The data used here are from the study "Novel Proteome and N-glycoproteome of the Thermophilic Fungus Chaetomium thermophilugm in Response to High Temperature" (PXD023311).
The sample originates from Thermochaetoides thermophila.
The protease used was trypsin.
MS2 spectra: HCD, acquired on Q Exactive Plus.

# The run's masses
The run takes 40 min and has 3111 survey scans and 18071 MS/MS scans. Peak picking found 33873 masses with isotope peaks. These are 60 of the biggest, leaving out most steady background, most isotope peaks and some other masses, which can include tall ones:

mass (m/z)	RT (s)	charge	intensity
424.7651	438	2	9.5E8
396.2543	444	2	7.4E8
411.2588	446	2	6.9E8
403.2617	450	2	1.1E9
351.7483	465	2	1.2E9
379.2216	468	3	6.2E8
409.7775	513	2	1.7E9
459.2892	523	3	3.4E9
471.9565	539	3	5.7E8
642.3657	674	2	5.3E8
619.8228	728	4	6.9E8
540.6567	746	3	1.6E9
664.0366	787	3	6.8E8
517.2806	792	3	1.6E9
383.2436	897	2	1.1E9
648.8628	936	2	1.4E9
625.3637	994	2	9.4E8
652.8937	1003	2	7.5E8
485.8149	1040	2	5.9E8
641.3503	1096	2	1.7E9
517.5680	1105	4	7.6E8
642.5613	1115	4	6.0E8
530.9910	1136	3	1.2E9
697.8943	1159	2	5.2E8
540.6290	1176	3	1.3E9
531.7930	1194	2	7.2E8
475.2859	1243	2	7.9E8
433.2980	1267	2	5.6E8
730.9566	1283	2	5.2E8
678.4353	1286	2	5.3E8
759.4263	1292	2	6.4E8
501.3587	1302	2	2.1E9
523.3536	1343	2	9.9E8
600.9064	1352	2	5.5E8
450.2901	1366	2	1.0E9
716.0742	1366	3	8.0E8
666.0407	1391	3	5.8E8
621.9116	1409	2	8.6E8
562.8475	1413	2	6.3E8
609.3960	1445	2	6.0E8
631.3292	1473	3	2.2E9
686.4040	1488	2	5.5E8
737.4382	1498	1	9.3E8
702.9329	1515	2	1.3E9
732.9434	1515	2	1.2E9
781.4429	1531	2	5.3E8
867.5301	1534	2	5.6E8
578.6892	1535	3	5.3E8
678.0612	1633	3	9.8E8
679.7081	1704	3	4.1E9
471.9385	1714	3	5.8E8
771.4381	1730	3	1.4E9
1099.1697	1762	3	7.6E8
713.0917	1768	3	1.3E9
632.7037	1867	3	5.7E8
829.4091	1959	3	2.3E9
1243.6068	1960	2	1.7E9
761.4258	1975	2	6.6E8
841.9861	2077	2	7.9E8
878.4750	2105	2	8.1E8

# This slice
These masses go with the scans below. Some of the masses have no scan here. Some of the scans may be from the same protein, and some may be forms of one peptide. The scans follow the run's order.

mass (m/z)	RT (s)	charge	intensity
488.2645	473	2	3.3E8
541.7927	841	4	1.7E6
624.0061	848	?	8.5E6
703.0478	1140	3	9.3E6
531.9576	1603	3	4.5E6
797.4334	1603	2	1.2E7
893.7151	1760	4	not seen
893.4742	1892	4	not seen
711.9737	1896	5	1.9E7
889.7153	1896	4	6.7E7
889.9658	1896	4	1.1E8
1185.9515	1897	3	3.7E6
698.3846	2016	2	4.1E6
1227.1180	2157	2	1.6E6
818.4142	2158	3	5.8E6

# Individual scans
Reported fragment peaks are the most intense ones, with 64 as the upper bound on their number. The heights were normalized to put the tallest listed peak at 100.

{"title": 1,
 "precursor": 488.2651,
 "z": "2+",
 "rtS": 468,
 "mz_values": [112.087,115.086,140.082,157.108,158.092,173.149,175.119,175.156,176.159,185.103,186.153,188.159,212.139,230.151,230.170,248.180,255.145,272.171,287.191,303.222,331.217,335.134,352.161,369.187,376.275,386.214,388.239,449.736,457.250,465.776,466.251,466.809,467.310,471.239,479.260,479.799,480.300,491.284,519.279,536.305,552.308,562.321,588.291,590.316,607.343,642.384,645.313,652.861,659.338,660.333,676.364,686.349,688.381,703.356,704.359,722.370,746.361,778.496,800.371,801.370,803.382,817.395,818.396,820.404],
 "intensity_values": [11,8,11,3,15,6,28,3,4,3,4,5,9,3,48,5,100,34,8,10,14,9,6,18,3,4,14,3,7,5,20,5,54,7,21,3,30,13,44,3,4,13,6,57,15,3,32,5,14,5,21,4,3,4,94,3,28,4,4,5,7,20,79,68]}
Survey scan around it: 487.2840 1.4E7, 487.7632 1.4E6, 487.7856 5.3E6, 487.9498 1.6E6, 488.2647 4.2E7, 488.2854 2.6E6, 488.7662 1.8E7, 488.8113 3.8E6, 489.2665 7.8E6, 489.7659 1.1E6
Matches: {"[TMT6plex]-TGMANPR": "99%"}
From: Putative FAD binding protein (CTHT_0046740, G0S9Q6, Chaetomium thermophilum)
Fragment annotation: [(175.119, "y1"), (272.171, "y2"), (386.214, "y3"), (457.250, "y4"), (588.291, "y5"), (645.313, "y6"), (331.217, "b1"), (388.239, "b2"), (519.279, "b3"), (590.316, "b4"), (704.359, "b5"), (157.108, "y1-H2O"), (158.092, "y1-NH3"), (255.145, "y2-NH3"), (369.187, "y3-NH3"), (686.349, "b5-H2O"), (303.222, "a1"), (491.284, "a3"), (562.321, "a4"), (676.364, "a5"), (479.260, "prec-H2O++"), (112.087, "immonium R-NH3"), (230.170, "cleaved tag")]

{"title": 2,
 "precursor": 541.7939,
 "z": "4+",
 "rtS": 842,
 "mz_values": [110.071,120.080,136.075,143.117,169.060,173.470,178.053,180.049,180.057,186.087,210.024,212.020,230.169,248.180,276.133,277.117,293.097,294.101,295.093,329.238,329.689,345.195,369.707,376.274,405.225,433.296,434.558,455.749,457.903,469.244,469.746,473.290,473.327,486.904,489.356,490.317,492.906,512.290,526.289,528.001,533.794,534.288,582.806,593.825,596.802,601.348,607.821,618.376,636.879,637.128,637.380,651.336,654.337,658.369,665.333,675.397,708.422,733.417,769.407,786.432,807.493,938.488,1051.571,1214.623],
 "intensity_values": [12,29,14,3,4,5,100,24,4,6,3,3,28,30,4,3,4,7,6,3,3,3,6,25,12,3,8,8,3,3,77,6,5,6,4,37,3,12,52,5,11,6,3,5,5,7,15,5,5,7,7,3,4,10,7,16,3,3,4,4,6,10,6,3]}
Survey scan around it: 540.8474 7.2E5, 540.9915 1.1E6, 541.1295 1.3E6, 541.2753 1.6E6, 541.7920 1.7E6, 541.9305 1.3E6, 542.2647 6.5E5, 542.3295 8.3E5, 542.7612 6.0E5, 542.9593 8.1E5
Matches: {"[TMT6plex]-LSH[Carbamidomethyl]NAEIYFQGQNK[TMT6plex]": "70%"}
From: Putative FAD binding protein (CTHT_0046740, G0S9Q6, Chaetomium thermophilum), if the peptide is right
Fragment annotation: [(376.274, "y1"), (490.317, "y2"), (618.376, "y3"), (675.397, "y4"), (369.707, "b4++"), (405.225, "b5++"), (938.488, "b6"), (469.746, "b6++"), (1051.571, "b7"), (526.289, "b7++"), (1214.623, "b8"), (607.821, "b8++"), (473.290, "y2-NH3"), (601.348, "y3-NH3"), (658.369, "y4-NH3"), (329.689, "y4-NH3++"), (786.432, "y5-NH3"), (186.087, "internal NA"), (276.133, "internal FQ"), (110.071, "immonium H"), (120.080, "immonium F"), (136.075, "immonium Y"), (230.169, "cleaved tag")]

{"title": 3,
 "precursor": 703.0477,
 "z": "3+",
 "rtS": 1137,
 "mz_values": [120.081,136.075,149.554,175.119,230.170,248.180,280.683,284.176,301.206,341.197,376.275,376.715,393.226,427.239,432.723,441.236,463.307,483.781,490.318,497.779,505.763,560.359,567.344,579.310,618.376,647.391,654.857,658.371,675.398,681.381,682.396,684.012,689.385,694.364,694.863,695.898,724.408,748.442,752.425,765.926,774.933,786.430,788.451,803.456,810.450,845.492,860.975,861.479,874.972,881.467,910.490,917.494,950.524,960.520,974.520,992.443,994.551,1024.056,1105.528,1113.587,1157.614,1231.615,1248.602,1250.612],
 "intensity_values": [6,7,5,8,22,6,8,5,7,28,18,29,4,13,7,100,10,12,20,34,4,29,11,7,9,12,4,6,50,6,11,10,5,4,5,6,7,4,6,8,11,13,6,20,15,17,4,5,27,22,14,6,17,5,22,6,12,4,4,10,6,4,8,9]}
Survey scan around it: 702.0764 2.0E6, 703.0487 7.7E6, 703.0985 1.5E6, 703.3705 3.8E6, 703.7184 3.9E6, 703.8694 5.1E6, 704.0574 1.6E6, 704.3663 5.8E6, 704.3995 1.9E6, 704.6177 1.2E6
Matches: {"[TMT6plex]-LSHNAEIYFQGQNK[TMT6plex]": "99%"}
From: Putative FAD binding protein (CTHT_0046740, G0S9Q6, Chaetomium thermophilum)
Fragment annotation: [(376.275, "y1"), (490.318, "y2"), (618.376, "y3"), (675.398, "y4"), (803.456, "y5"), (950.524, "y6"), (1113.587, "y7"), (567.344, "b3"), (284.176, "b3++"), (681.381, "b4"), (341.197, "b4++"), (752.425, "b5"), (376.715, "b5++"), (881.467, "b6"), (441.236, "b6++"), (994.551, "b7"), (497.779, "b7++"), (1157.614, "b8"), (579.310, "b8++"), (658.371, "y4-NH3"), (786.430, "y5-NH3"), (432.723, "b6-NH3++"), (120.081, "immonium F"), (136.075, "immonium Y"), (230.170, "cleaved tag")]

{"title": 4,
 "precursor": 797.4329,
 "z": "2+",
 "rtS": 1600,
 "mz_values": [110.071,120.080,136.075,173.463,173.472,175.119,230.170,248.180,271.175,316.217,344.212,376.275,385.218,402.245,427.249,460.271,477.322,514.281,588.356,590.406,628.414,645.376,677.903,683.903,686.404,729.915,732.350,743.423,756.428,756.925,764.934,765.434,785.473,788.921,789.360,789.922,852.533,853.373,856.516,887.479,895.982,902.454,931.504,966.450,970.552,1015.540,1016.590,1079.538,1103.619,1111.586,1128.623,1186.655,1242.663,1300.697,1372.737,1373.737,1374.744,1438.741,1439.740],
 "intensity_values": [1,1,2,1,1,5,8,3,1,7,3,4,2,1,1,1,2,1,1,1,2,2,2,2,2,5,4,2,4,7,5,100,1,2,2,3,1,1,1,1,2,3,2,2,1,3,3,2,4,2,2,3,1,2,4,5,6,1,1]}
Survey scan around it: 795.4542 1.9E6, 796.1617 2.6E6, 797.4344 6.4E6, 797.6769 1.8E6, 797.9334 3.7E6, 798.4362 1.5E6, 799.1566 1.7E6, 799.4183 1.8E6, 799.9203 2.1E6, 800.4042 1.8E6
Matches: {"[TMT6plex]-NM[Oxidation]SW[Dioxidation]GILINLR": "40%"}
From: Putative FAD binding protein (CTHT_0046740, G0S9Q6, Chaetomium thermophilum), if the peptide is right
Fragment annotation: [(175.119, "y1"), (402.245, "y3"), (628.414, "y5"), (1016.590, "y8"), (1103.619, "y9"), (344.212, "b1"), (853.373, "b5"), (966.450, "b6"), (1079.538, "b7"), (271.175, "y2-NH3"), (385.218, "y3-NH3"), (1186.655, "y10-CH4SO"), (427.249, "b2-CH4SO"), (514.281, "b3-CH4SO"), (732.350, "b4-CH4SO"), (902.454, "b6-CH4SO"), (1015.540, "b7-CH4SO"), (1128.623, "b8-CH4SO"), (1242.663, "b9-CH4SO"), (316.217, "a1"), (765.434, "prec-CH4SO++"), (788.921, "prec-NH3++"), (230.170, "cleaved tag")]

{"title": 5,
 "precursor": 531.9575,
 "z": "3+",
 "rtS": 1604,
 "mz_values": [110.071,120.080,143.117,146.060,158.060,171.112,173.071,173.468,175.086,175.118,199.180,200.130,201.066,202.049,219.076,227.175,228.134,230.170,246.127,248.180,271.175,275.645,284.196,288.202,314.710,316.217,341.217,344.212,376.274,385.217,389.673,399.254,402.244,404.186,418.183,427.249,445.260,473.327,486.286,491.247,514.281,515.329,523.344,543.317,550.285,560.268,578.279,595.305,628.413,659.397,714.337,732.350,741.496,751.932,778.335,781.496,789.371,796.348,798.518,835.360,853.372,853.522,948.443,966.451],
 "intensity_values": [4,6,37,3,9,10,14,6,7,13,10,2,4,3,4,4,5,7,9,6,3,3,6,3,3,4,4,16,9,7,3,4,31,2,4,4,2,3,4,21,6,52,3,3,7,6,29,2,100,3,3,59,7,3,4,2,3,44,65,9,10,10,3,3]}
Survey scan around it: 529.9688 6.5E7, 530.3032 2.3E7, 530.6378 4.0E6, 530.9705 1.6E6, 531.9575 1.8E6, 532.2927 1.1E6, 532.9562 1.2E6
Matches: {"[TMT6plex]-NM[Oxidation]SW[Dioxidation]GILINLR": "90%"}
From: Putative FAD binding protein (CTHT_0046740, G0S9Q6, Chaetomium thermophilum)
Fragment annotation: [(175.118, "y1"), (288.202, "y2"), (402.244, "y3"), (515.329, "y4"), (628.413, "y5"), (314.710, "y5++"), (741.496, "y6"), (798.518, "y7"), (344.212, "b1"), (491.247, "b2"), (578.279, "b3"), (796.348, "b4"), (853.372, "b5"), (966.451, "b6"), (271.175, "y2-NH3"), (385.217, "y3-NH3"), (781.496, "y7-NH3"), (427.249, "b2-CH4SO"), (514.281, "b3-CH4SO"), (560.268, "b3-H2O"), (732.350, "b4-CH4SO"), (778.335, "b4-H2O"), (789.371, "b5-CH4SO"), (835.360, "b5-H2O"), (948.443, "b6-H2O"), (316.217, "a1"), (550.285, "a3"), (143.117, "internal GI-CO"), (171.112, "internal GI"), (199.180, "internal IL-CO"), (227.175, "internal IL"), (228.134, "internal IN"), (284.196, "internal GIL"), (341.217, "internal LIN"), (230.170, "cleaved tag")]

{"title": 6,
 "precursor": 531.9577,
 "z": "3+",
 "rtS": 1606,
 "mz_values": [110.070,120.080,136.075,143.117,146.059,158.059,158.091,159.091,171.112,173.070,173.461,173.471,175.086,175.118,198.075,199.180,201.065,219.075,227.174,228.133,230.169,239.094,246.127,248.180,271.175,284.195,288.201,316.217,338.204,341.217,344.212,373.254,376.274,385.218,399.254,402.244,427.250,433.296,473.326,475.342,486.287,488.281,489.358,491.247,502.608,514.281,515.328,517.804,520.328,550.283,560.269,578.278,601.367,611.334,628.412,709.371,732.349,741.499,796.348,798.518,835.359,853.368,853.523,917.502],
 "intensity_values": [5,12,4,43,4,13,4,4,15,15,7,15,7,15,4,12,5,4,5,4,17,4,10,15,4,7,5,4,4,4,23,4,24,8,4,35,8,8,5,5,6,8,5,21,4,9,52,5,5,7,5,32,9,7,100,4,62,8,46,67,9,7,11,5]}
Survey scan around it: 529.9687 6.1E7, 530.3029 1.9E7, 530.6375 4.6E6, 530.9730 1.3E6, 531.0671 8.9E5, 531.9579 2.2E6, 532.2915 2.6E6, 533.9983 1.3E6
Same precursor as scan 5 and at about the same time. The peaks in common include that scan's b5, y1, y2, y3, y4, y5, y6 and y7.
Matches: {"[TMT6plex]-NM[Oxidation]SW[Dioxidation]GILINLR": "90%"}
From: Putative FAD binding protein (CTHT_0046740, G0S9Q6, Chaetomium thermophilum)
Fragment annotation: [(175.118, "y1"), (288.201, "y2"), (402.244, "y3"), (515.328, "y4"), (628.412, "y5"), (741.499, "y6"), (798.518, "y7"), (344.212, "b1"), (491.247, "b2"), (578.278, "b3"), (796.348, "b4"), (853.368, "b5"), (158.091, "y1-NH3"), (271.175, "y2-NH3"), (385.218, "y3-NH3"), (427.250, "b2-CH4SO"), (514.281, "b3-CH4SO"), (560.269, "b3-H2O"), (732.349, "b4-CH4SO"), (835.359, "b5-H2O"), (316.217, "a1"), (550.283, "a3"), (143.117, "internal GI-CO"), (171.112, "internal GI"), (199.180, "internal IL-CO"), (227.174, "internal IL"), (228.133, "internal IN"), (284.195, "internal GIL"), (341.217, "internal LIN"), (159.091, "immonium W"), (230.169, "cleaved tag")]

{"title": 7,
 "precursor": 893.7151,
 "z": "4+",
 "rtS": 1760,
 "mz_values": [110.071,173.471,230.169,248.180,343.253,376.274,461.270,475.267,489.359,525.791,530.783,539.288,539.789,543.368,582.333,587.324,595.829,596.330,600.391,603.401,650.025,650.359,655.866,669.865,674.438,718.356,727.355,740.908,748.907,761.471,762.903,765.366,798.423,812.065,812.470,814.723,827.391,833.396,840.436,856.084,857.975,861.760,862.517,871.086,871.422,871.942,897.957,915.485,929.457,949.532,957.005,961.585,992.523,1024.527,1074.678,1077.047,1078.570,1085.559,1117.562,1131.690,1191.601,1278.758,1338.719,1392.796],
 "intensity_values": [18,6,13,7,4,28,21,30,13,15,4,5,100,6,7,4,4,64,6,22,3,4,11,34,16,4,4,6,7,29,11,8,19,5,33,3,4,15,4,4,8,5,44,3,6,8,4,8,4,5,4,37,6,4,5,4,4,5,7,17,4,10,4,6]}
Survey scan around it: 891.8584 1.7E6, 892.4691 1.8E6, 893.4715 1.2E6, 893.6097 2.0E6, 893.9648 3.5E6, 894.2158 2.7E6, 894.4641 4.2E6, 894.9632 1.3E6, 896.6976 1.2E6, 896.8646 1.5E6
Matches: {"[TMT6plex]-ITVGPDHELFWAM[Oxidation]N[Deamidated]GAGHNFGIVTSANIK[TMT6plex]": "98%"}
From: Putative FAD binding protein (CTHT_0046740, G0S9Q6, Chaetomium thermophilum)
Fragment annotation: [(376.274, "y1"), (489.359, "y2"), (603.401, "y3"), (674.438, "y4"), (761.471, "y5"), (862.517, "y6"), (961.585, "y7"), (1074.678, "y8"), (1131.690, "y9"), (1278.758, "y10"), (1392.796, "y11"), (857.975, "y15++"), (915.485, "y16++"), (1024.527, "y18++"), (1117.562, "y19++"), (343.253, "b1"), (543.368, "b3"), (600.391, "b4"), (812.470, "b6"), (949.532, "b7"), (475.267, "b7++"), (1078.570, "b8"), (539.789, "b8++"), (596.330, "b9++"), (1338.719, "b10"), (669.865, "b10++"), (762.903, "b11++"), (798.423, "b12++"), (871.942, "b13++"), (929.457, "b14++"), (727.355, "b18+++"), (765.366, "b19+++"), (833.396, "b21+++"), (871.086, "b22+++"), (992.523, "y18-CH4SO++"), (1085.559, "y19-CH4SO++"), (530.783, "b8-H2O++"), (587.324, "b9-H2O++"), (110.071, "immonium H"), (230.169, "cleaved tag"), (871.422, "b22+++ 13C")]

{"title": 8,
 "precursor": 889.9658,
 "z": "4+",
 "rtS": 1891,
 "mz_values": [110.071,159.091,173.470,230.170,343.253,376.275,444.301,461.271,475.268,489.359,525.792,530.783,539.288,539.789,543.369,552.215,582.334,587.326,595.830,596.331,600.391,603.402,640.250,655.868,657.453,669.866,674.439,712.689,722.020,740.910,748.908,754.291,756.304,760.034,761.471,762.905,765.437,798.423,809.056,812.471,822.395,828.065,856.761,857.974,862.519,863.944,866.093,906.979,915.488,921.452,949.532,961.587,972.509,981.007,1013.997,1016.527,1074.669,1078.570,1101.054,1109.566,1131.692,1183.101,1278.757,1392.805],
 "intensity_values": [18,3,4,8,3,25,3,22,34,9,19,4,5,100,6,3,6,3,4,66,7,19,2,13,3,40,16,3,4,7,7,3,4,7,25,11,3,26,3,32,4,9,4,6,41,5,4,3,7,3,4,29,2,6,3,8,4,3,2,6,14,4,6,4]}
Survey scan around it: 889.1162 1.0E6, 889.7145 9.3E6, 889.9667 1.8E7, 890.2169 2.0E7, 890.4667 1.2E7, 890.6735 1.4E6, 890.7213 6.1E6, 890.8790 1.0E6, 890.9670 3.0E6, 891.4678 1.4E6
Matches: {"[TMT6plex]-ITVGPDHELFWAMN[Deamidated]GAGHNFGIVTSANIK[TMT6plex] as its M+1 isotope": "90%"}
From: Putative FAD binding protein (CTHT_0046740, G0S9Q6, Chaetomium thermophilum)
Fragment annotation: [(376.275, "y1"), (489.359, "y2"), (603.402, "y3"), (674.439, "y4"), (761.471, "y5"), (862.519, "y6"), (961.587, "y7"), (1074.669, "y8"), (1131.692, "y9"), (1278.757, "y10"), (1392.805, "y11"), (765.437, "y12++"), (857.974, "y15++"), (915.488, "y16++"), (981.007, "y17++"), (1016.527, "y18++"), (1109.566, "y19++"), (1183.101, "y20++"), (343.253, "b1"), (444.301, "b2"), (543.369, "b3"), (600.391, "b4"), (812.471, "b6"), (949.532, "b7"), (475.268, "b7++"), (1078.570, "b8"), (539.789, "b8++"), (596.331, "b9++"), (669.866, "b10++"), (762.905, "b11++"), (798.423, "b12++"), (863.944, "b13++"), (921.452, "b14++"), (1013.997, "b17++"), (722.020, "b18+++"), (760.034, "b19+++"), (809.056, "b20+++"), (828.065, "b21+++"), (906.979, "y16-NH3++"), (1101.054, "y19-NH3++"), (530.783, "b8-H2O++"), (587.326, "b9-H2O++"), (110.071, "immonium H"), (159.091, "immonium W"), (230.170, "cleaved tag")]

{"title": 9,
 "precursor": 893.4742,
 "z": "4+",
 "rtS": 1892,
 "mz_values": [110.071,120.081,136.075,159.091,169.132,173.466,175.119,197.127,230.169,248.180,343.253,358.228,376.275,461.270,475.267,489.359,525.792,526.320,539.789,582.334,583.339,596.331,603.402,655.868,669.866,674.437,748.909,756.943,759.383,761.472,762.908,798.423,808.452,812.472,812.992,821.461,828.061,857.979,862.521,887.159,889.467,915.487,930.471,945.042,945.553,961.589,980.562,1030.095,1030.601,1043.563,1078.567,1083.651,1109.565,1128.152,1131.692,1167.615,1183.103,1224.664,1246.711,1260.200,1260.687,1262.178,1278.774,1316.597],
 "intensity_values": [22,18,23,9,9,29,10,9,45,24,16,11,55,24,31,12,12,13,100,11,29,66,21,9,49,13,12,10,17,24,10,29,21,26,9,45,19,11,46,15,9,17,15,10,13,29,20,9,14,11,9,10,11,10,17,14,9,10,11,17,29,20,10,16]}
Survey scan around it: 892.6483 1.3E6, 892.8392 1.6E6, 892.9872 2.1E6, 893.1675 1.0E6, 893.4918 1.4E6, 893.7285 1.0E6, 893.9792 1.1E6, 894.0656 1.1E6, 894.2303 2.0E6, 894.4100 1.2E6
Against scan 7, this peptide measures about 0.96 Da lighter. The peaks in common include that scan's y3, y4, y5, y6, y7, y9, y10 and y15++.
Matches: {"[TMT6plex]-ITVGPDHELFWAM[Oxidation]NGAGHNFGIVTSANIK[TMT6plex]": "90%"}
From: Putative FAD binding protein (CTHT_0046740, G0S9Q6, Chaetomium thermophilum)
Fragment annotation: [(376.275, "y1"), (489.359, "y2"), (603.402, "y3"), (674.437, "y4"), (761.472, "y5"), (862.521, "y6"), (961.589, "y7"), (1131.692, "y9"), (1278.774, "y10"), (857.979, "y15++"), (343.253, "b1"), (812.472, "b6"), (475.267, "b7++"), (1078.567, "b8"), (539.789, "b8++"), (596.331, "b9++"), (669.866, "b10++"), (762.908, "b11++"), (798.423, "b12++"), (110.071, "immonium H"), (120.081, "immonium F"), (159.091, "immonium W"), (230.169, "cleaved tag")]

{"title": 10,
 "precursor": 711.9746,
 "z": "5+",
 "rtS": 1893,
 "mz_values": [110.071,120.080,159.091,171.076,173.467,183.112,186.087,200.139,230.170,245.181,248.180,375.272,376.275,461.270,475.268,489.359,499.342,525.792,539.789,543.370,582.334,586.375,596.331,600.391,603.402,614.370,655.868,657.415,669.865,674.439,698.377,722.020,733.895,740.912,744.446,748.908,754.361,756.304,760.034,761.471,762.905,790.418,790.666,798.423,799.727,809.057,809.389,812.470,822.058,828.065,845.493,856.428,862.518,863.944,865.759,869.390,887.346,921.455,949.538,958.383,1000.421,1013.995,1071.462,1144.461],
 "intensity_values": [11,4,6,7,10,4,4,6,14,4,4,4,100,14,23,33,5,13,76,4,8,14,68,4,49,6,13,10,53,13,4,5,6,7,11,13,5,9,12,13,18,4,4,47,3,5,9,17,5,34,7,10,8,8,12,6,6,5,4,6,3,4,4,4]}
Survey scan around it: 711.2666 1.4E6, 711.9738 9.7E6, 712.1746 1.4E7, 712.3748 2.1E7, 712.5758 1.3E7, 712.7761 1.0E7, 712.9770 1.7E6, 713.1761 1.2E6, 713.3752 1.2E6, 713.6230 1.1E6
Against scan 7, this peptide measures about 15.99 Da lighter. The peaks in common include scan 7's b11++, b12++, y1, y2, y3, y4, y5 and y6. Moved by the same mass, divided by the ion's charge: that scan's b13++ to 863.944, b14++ to 921.455, b18+++ to 722.020, b19+++ to 760.034, b21+++ to 828.065.
Matches: {"[TMT6plex]-ITVGPDHELFWAMN[Deamidated]GAGHNFGIVTSANIK[TMT6plex]": "95%"}
From: Putative FAD binding protein (CTHT_0046740, G0S9Q6, Chaetomium thermophilum)
Fragment annotation: [(376.275, "y1"), (489.359, "y2"), (245.181, "y2++"), (603.402, "y3"), (674.439, "y4"), (761.471, "y5"), (862.518, "y6"), (543.370, "b3"), (600.391, "b4"), (812.470, "b6"), (949.538, "b7"), (475.268, "b7++"), (539.789, "b8++"), (596.331, "b9++"), (669.865, "b10++"), (762.905, "b11++"), (798.423, "b12++"), (863.944, "b13++"), (921.455, "b14++"), (1013.995, "b17++"), (722.020, "b18+++"), (760.034, "b19+++"), (809.057, "b20+++"), (828.065, "b21+++"), (865.759, "b22+++"), (586.375, "y3-NH3"), (657.415, "y4-NH3"), (744.446, "y5-NH3"), (845.493, "y6-NH3"), (186.087, "internal AN"), (110.071, "immonium H"), (120.080, "immonium F"), (159.091, "immonium W"), (230.170, "cleaved tag"), (809.389, "b20+++ 13C")]

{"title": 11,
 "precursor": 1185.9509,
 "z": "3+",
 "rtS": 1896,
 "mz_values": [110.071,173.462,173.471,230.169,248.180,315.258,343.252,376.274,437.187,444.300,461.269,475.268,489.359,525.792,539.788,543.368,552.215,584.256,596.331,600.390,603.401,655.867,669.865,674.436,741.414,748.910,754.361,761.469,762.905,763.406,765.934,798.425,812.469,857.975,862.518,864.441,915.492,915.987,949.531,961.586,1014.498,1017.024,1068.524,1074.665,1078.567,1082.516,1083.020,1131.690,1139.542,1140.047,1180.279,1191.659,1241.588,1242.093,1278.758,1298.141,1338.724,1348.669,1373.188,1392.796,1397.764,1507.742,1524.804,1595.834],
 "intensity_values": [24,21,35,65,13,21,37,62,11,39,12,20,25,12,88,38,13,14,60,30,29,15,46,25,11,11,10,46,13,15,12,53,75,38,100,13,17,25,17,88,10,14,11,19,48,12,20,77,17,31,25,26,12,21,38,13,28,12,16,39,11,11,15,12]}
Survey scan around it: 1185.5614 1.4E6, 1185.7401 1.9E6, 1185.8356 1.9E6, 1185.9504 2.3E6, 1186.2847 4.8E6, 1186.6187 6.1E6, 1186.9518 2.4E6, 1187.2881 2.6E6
Same neutral mass as scan 10, in a different charge state and at about the same time. Shared peaks include scan 10's b11++, b12++, y1, y2, y3, y4, y5 and y6.
Matches: {"[TMT6plex]-ITVGPDHELFWAMN[Deamidated]GAGHNFGIVTSANIK[TMT6plex]": "95%"}
From: Putative FAD binding protein (CTHT_0046740, G0S9Q6, Chaetomium thermophilum)
Fragment annotation: [(376.274, "y1"), (489.359, "y2"), (603.401, "y3"), (674.436, "y4"), (761.469, "y5"), (862.518, "y6"), (961.586, "y7"), (1074.665, "y8"), (1131.690, "y9"), (1278.758, "y10"), (1392.796, "y11"), (857.975, "y15++"), (915.492, "y16++"), (343.252, "b1"), (444.300, "b2"), (543.368, "b3"), (600.390, "b4"), (812.469, "b6"), (949.531, "b7"), (475.268, "b7++"), (1078.567, "b8"), (539.788, "b8++"), (1191.659, "b9"), (596.331, "b9++"), (1338.724, "b10"), (669.865, "b10++"), (1524.804, "b11"), (762.905, "b11++"), (1595.834, "b12"), (798.425, "b12++"), (1082.516, "b18++"), (1139.542, "b19++"), (1241.588, "b21++"), (1298.141, "b22++"), (315.258, "a1"), (1180.279, "prec-NH3+++"), (110.071, "immonium H"), (230.169, "cleaved tag"), (763.406, "b11++ 13C"), (915.987, "y16++ 13C"), (1083.020, "b18++ 13C"), (1140.047, "b19++ 13C"), (1242.093, "b21++ 13C")]

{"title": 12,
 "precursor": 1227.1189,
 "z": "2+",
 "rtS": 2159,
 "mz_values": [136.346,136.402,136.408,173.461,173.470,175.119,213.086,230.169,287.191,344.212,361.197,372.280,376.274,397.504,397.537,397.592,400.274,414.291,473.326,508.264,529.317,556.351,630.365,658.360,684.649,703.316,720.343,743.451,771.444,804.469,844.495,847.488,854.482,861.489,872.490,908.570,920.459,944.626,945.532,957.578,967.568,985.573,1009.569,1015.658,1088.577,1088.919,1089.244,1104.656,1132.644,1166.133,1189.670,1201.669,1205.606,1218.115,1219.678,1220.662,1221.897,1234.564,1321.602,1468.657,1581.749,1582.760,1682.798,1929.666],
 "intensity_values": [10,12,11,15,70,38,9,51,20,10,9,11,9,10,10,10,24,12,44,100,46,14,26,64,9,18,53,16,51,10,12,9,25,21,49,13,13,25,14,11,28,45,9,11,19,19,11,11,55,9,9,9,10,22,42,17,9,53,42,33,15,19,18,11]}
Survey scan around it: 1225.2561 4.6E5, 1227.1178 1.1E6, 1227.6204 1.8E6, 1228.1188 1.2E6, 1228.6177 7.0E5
Matches: {"[TMT6plex]-GLEELTLFSPGC[Carbamidomethyl]SIPDFWR": "99%"}
From: Putative FAD binding protein (CTHT_0046740, G0S9Q6, Chaetomium thermophilum)
Fragment annotation: [(175.119, "y1"), (361.197, "y2"), (508.264, "y3"), (720.343, "y5"), (920.459, "y7"), (1234.564, "y10"), (1321.602, "y11"), (1468.657, "y12"), (1581.749, "y13"), (1682.798, "y14"), (287.191, "b1"), (400.274, "b2"), (529.317, "b3"), (658.360, "b4"), (771.444, "b5"), (872.490, "b6"), (985.573, "b7"), (1132.644, "b8"), (1219.678, "b9"), (703.316, "y5-NH3"), (854.482, "b6-H2O"), (967.568, "b7-H2O"), (1201.669, "b9-H2O"), (372.280, "a2"), (630.365, "a4"), (743.451, "a5"), (844.495, "a6"), (957.578, "a7"), (1218.115, "prec-H2O++"), (213.086, "internal PD"), (230.169, "cleaved tag"), (1582.760, "y13 13C")]

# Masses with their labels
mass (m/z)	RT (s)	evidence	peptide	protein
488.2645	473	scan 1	[TMT6plex]-TGMANPR	Putative FAD binding protein (G0S9Q6)
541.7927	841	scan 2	[TMT6plex]-LSH[Carbamidomethyl]NAEIYFQGQNK[TMT6plex] (uncertain)	Putative FAD binding protein (G0S9Q6), if the peptide is right
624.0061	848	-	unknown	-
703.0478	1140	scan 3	[TMT6plex]-LSHNAEIYFQGQNK[TMT6plex]	Putative FAD binding protein (G0S9Q6)
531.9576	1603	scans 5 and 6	[TMT6plex]-NM[Oxidation]SW[Dioxidation]GILINLR	Putative FAD binding protein (G0S9Q6)
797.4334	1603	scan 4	[TMT6plex]-NM[Oxidation]SW[Dioxidation]GILINLR (only a guess)	Putative FAD binding protein (G0S9Q6), if the peptide is right
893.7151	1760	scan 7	[TMT6plex]-ITVGPDHELFWAM[Oxidation]N[Deamidated]GAGHNFGIVTSANIK[TMT6plex]	Putative FAD binding protein (G0S9Q6)
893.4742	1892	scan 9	[TMT6plex]-ITVGPDHELFWAM[Oxidation]NGAGHNFGIVTSANIK[TMT6plex]	Putative FAD binding protein (G0S9Q6)
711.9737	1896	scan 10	[TMT6plex]-ITVGPDHELFWAMN[Deamidated]GAGHNFGIVTSANIK[TMT6plex]	Putative FAD binding protein (G0S9Q6)
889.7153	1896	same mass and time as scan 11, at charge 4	[TMT6plex]-ITVGPDHELFWAMN[Deamidated]GAGHNFGIVTSANIK[TMT6plex]	Putative FAD binding protein (G0S9Q6)
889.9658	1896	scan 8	[TMT6plex]-ITVGPDHELFWAMN[Deamidated]GAGHNFGIVTSANIK[TMT6plex] as its M+1 isotope	Putative FAD binding protein (G0S9Q6)
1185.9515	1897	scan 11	[TMT6plex]-ITVGPDHELFWAMN[Deamidated]GAGHNFGIVTSANIK[TMT6plex]	Putative FAD binding protein (G0S9Q6)
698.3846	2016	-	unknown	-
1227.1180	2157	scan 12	[TMT6plex]-GLEELTLFSPGC[Carbamidomethyl]SIPDFWR	Putative FAD binding protein (G0S9Q6)
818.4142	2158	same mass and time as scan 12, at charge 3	[TMT6plex]-GLEELTLFSPGC[Carbamidomethyl]SIPDFWR	Putative FAD binding protein (G0S9Q6)

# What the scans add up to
- Scans 1, 3, 5, 6, 7, 8, 9, 10, 11 and 12: 5 peptides of Putative FAD binding protein (CTHT_0046740, G0S9Q6, Chaetomium thermophilum). These scans cover residues 35-53, 58-71, 128-138, 220-248 and 360-366 of its 514 residues. Scans 2 and 4 may belong here too.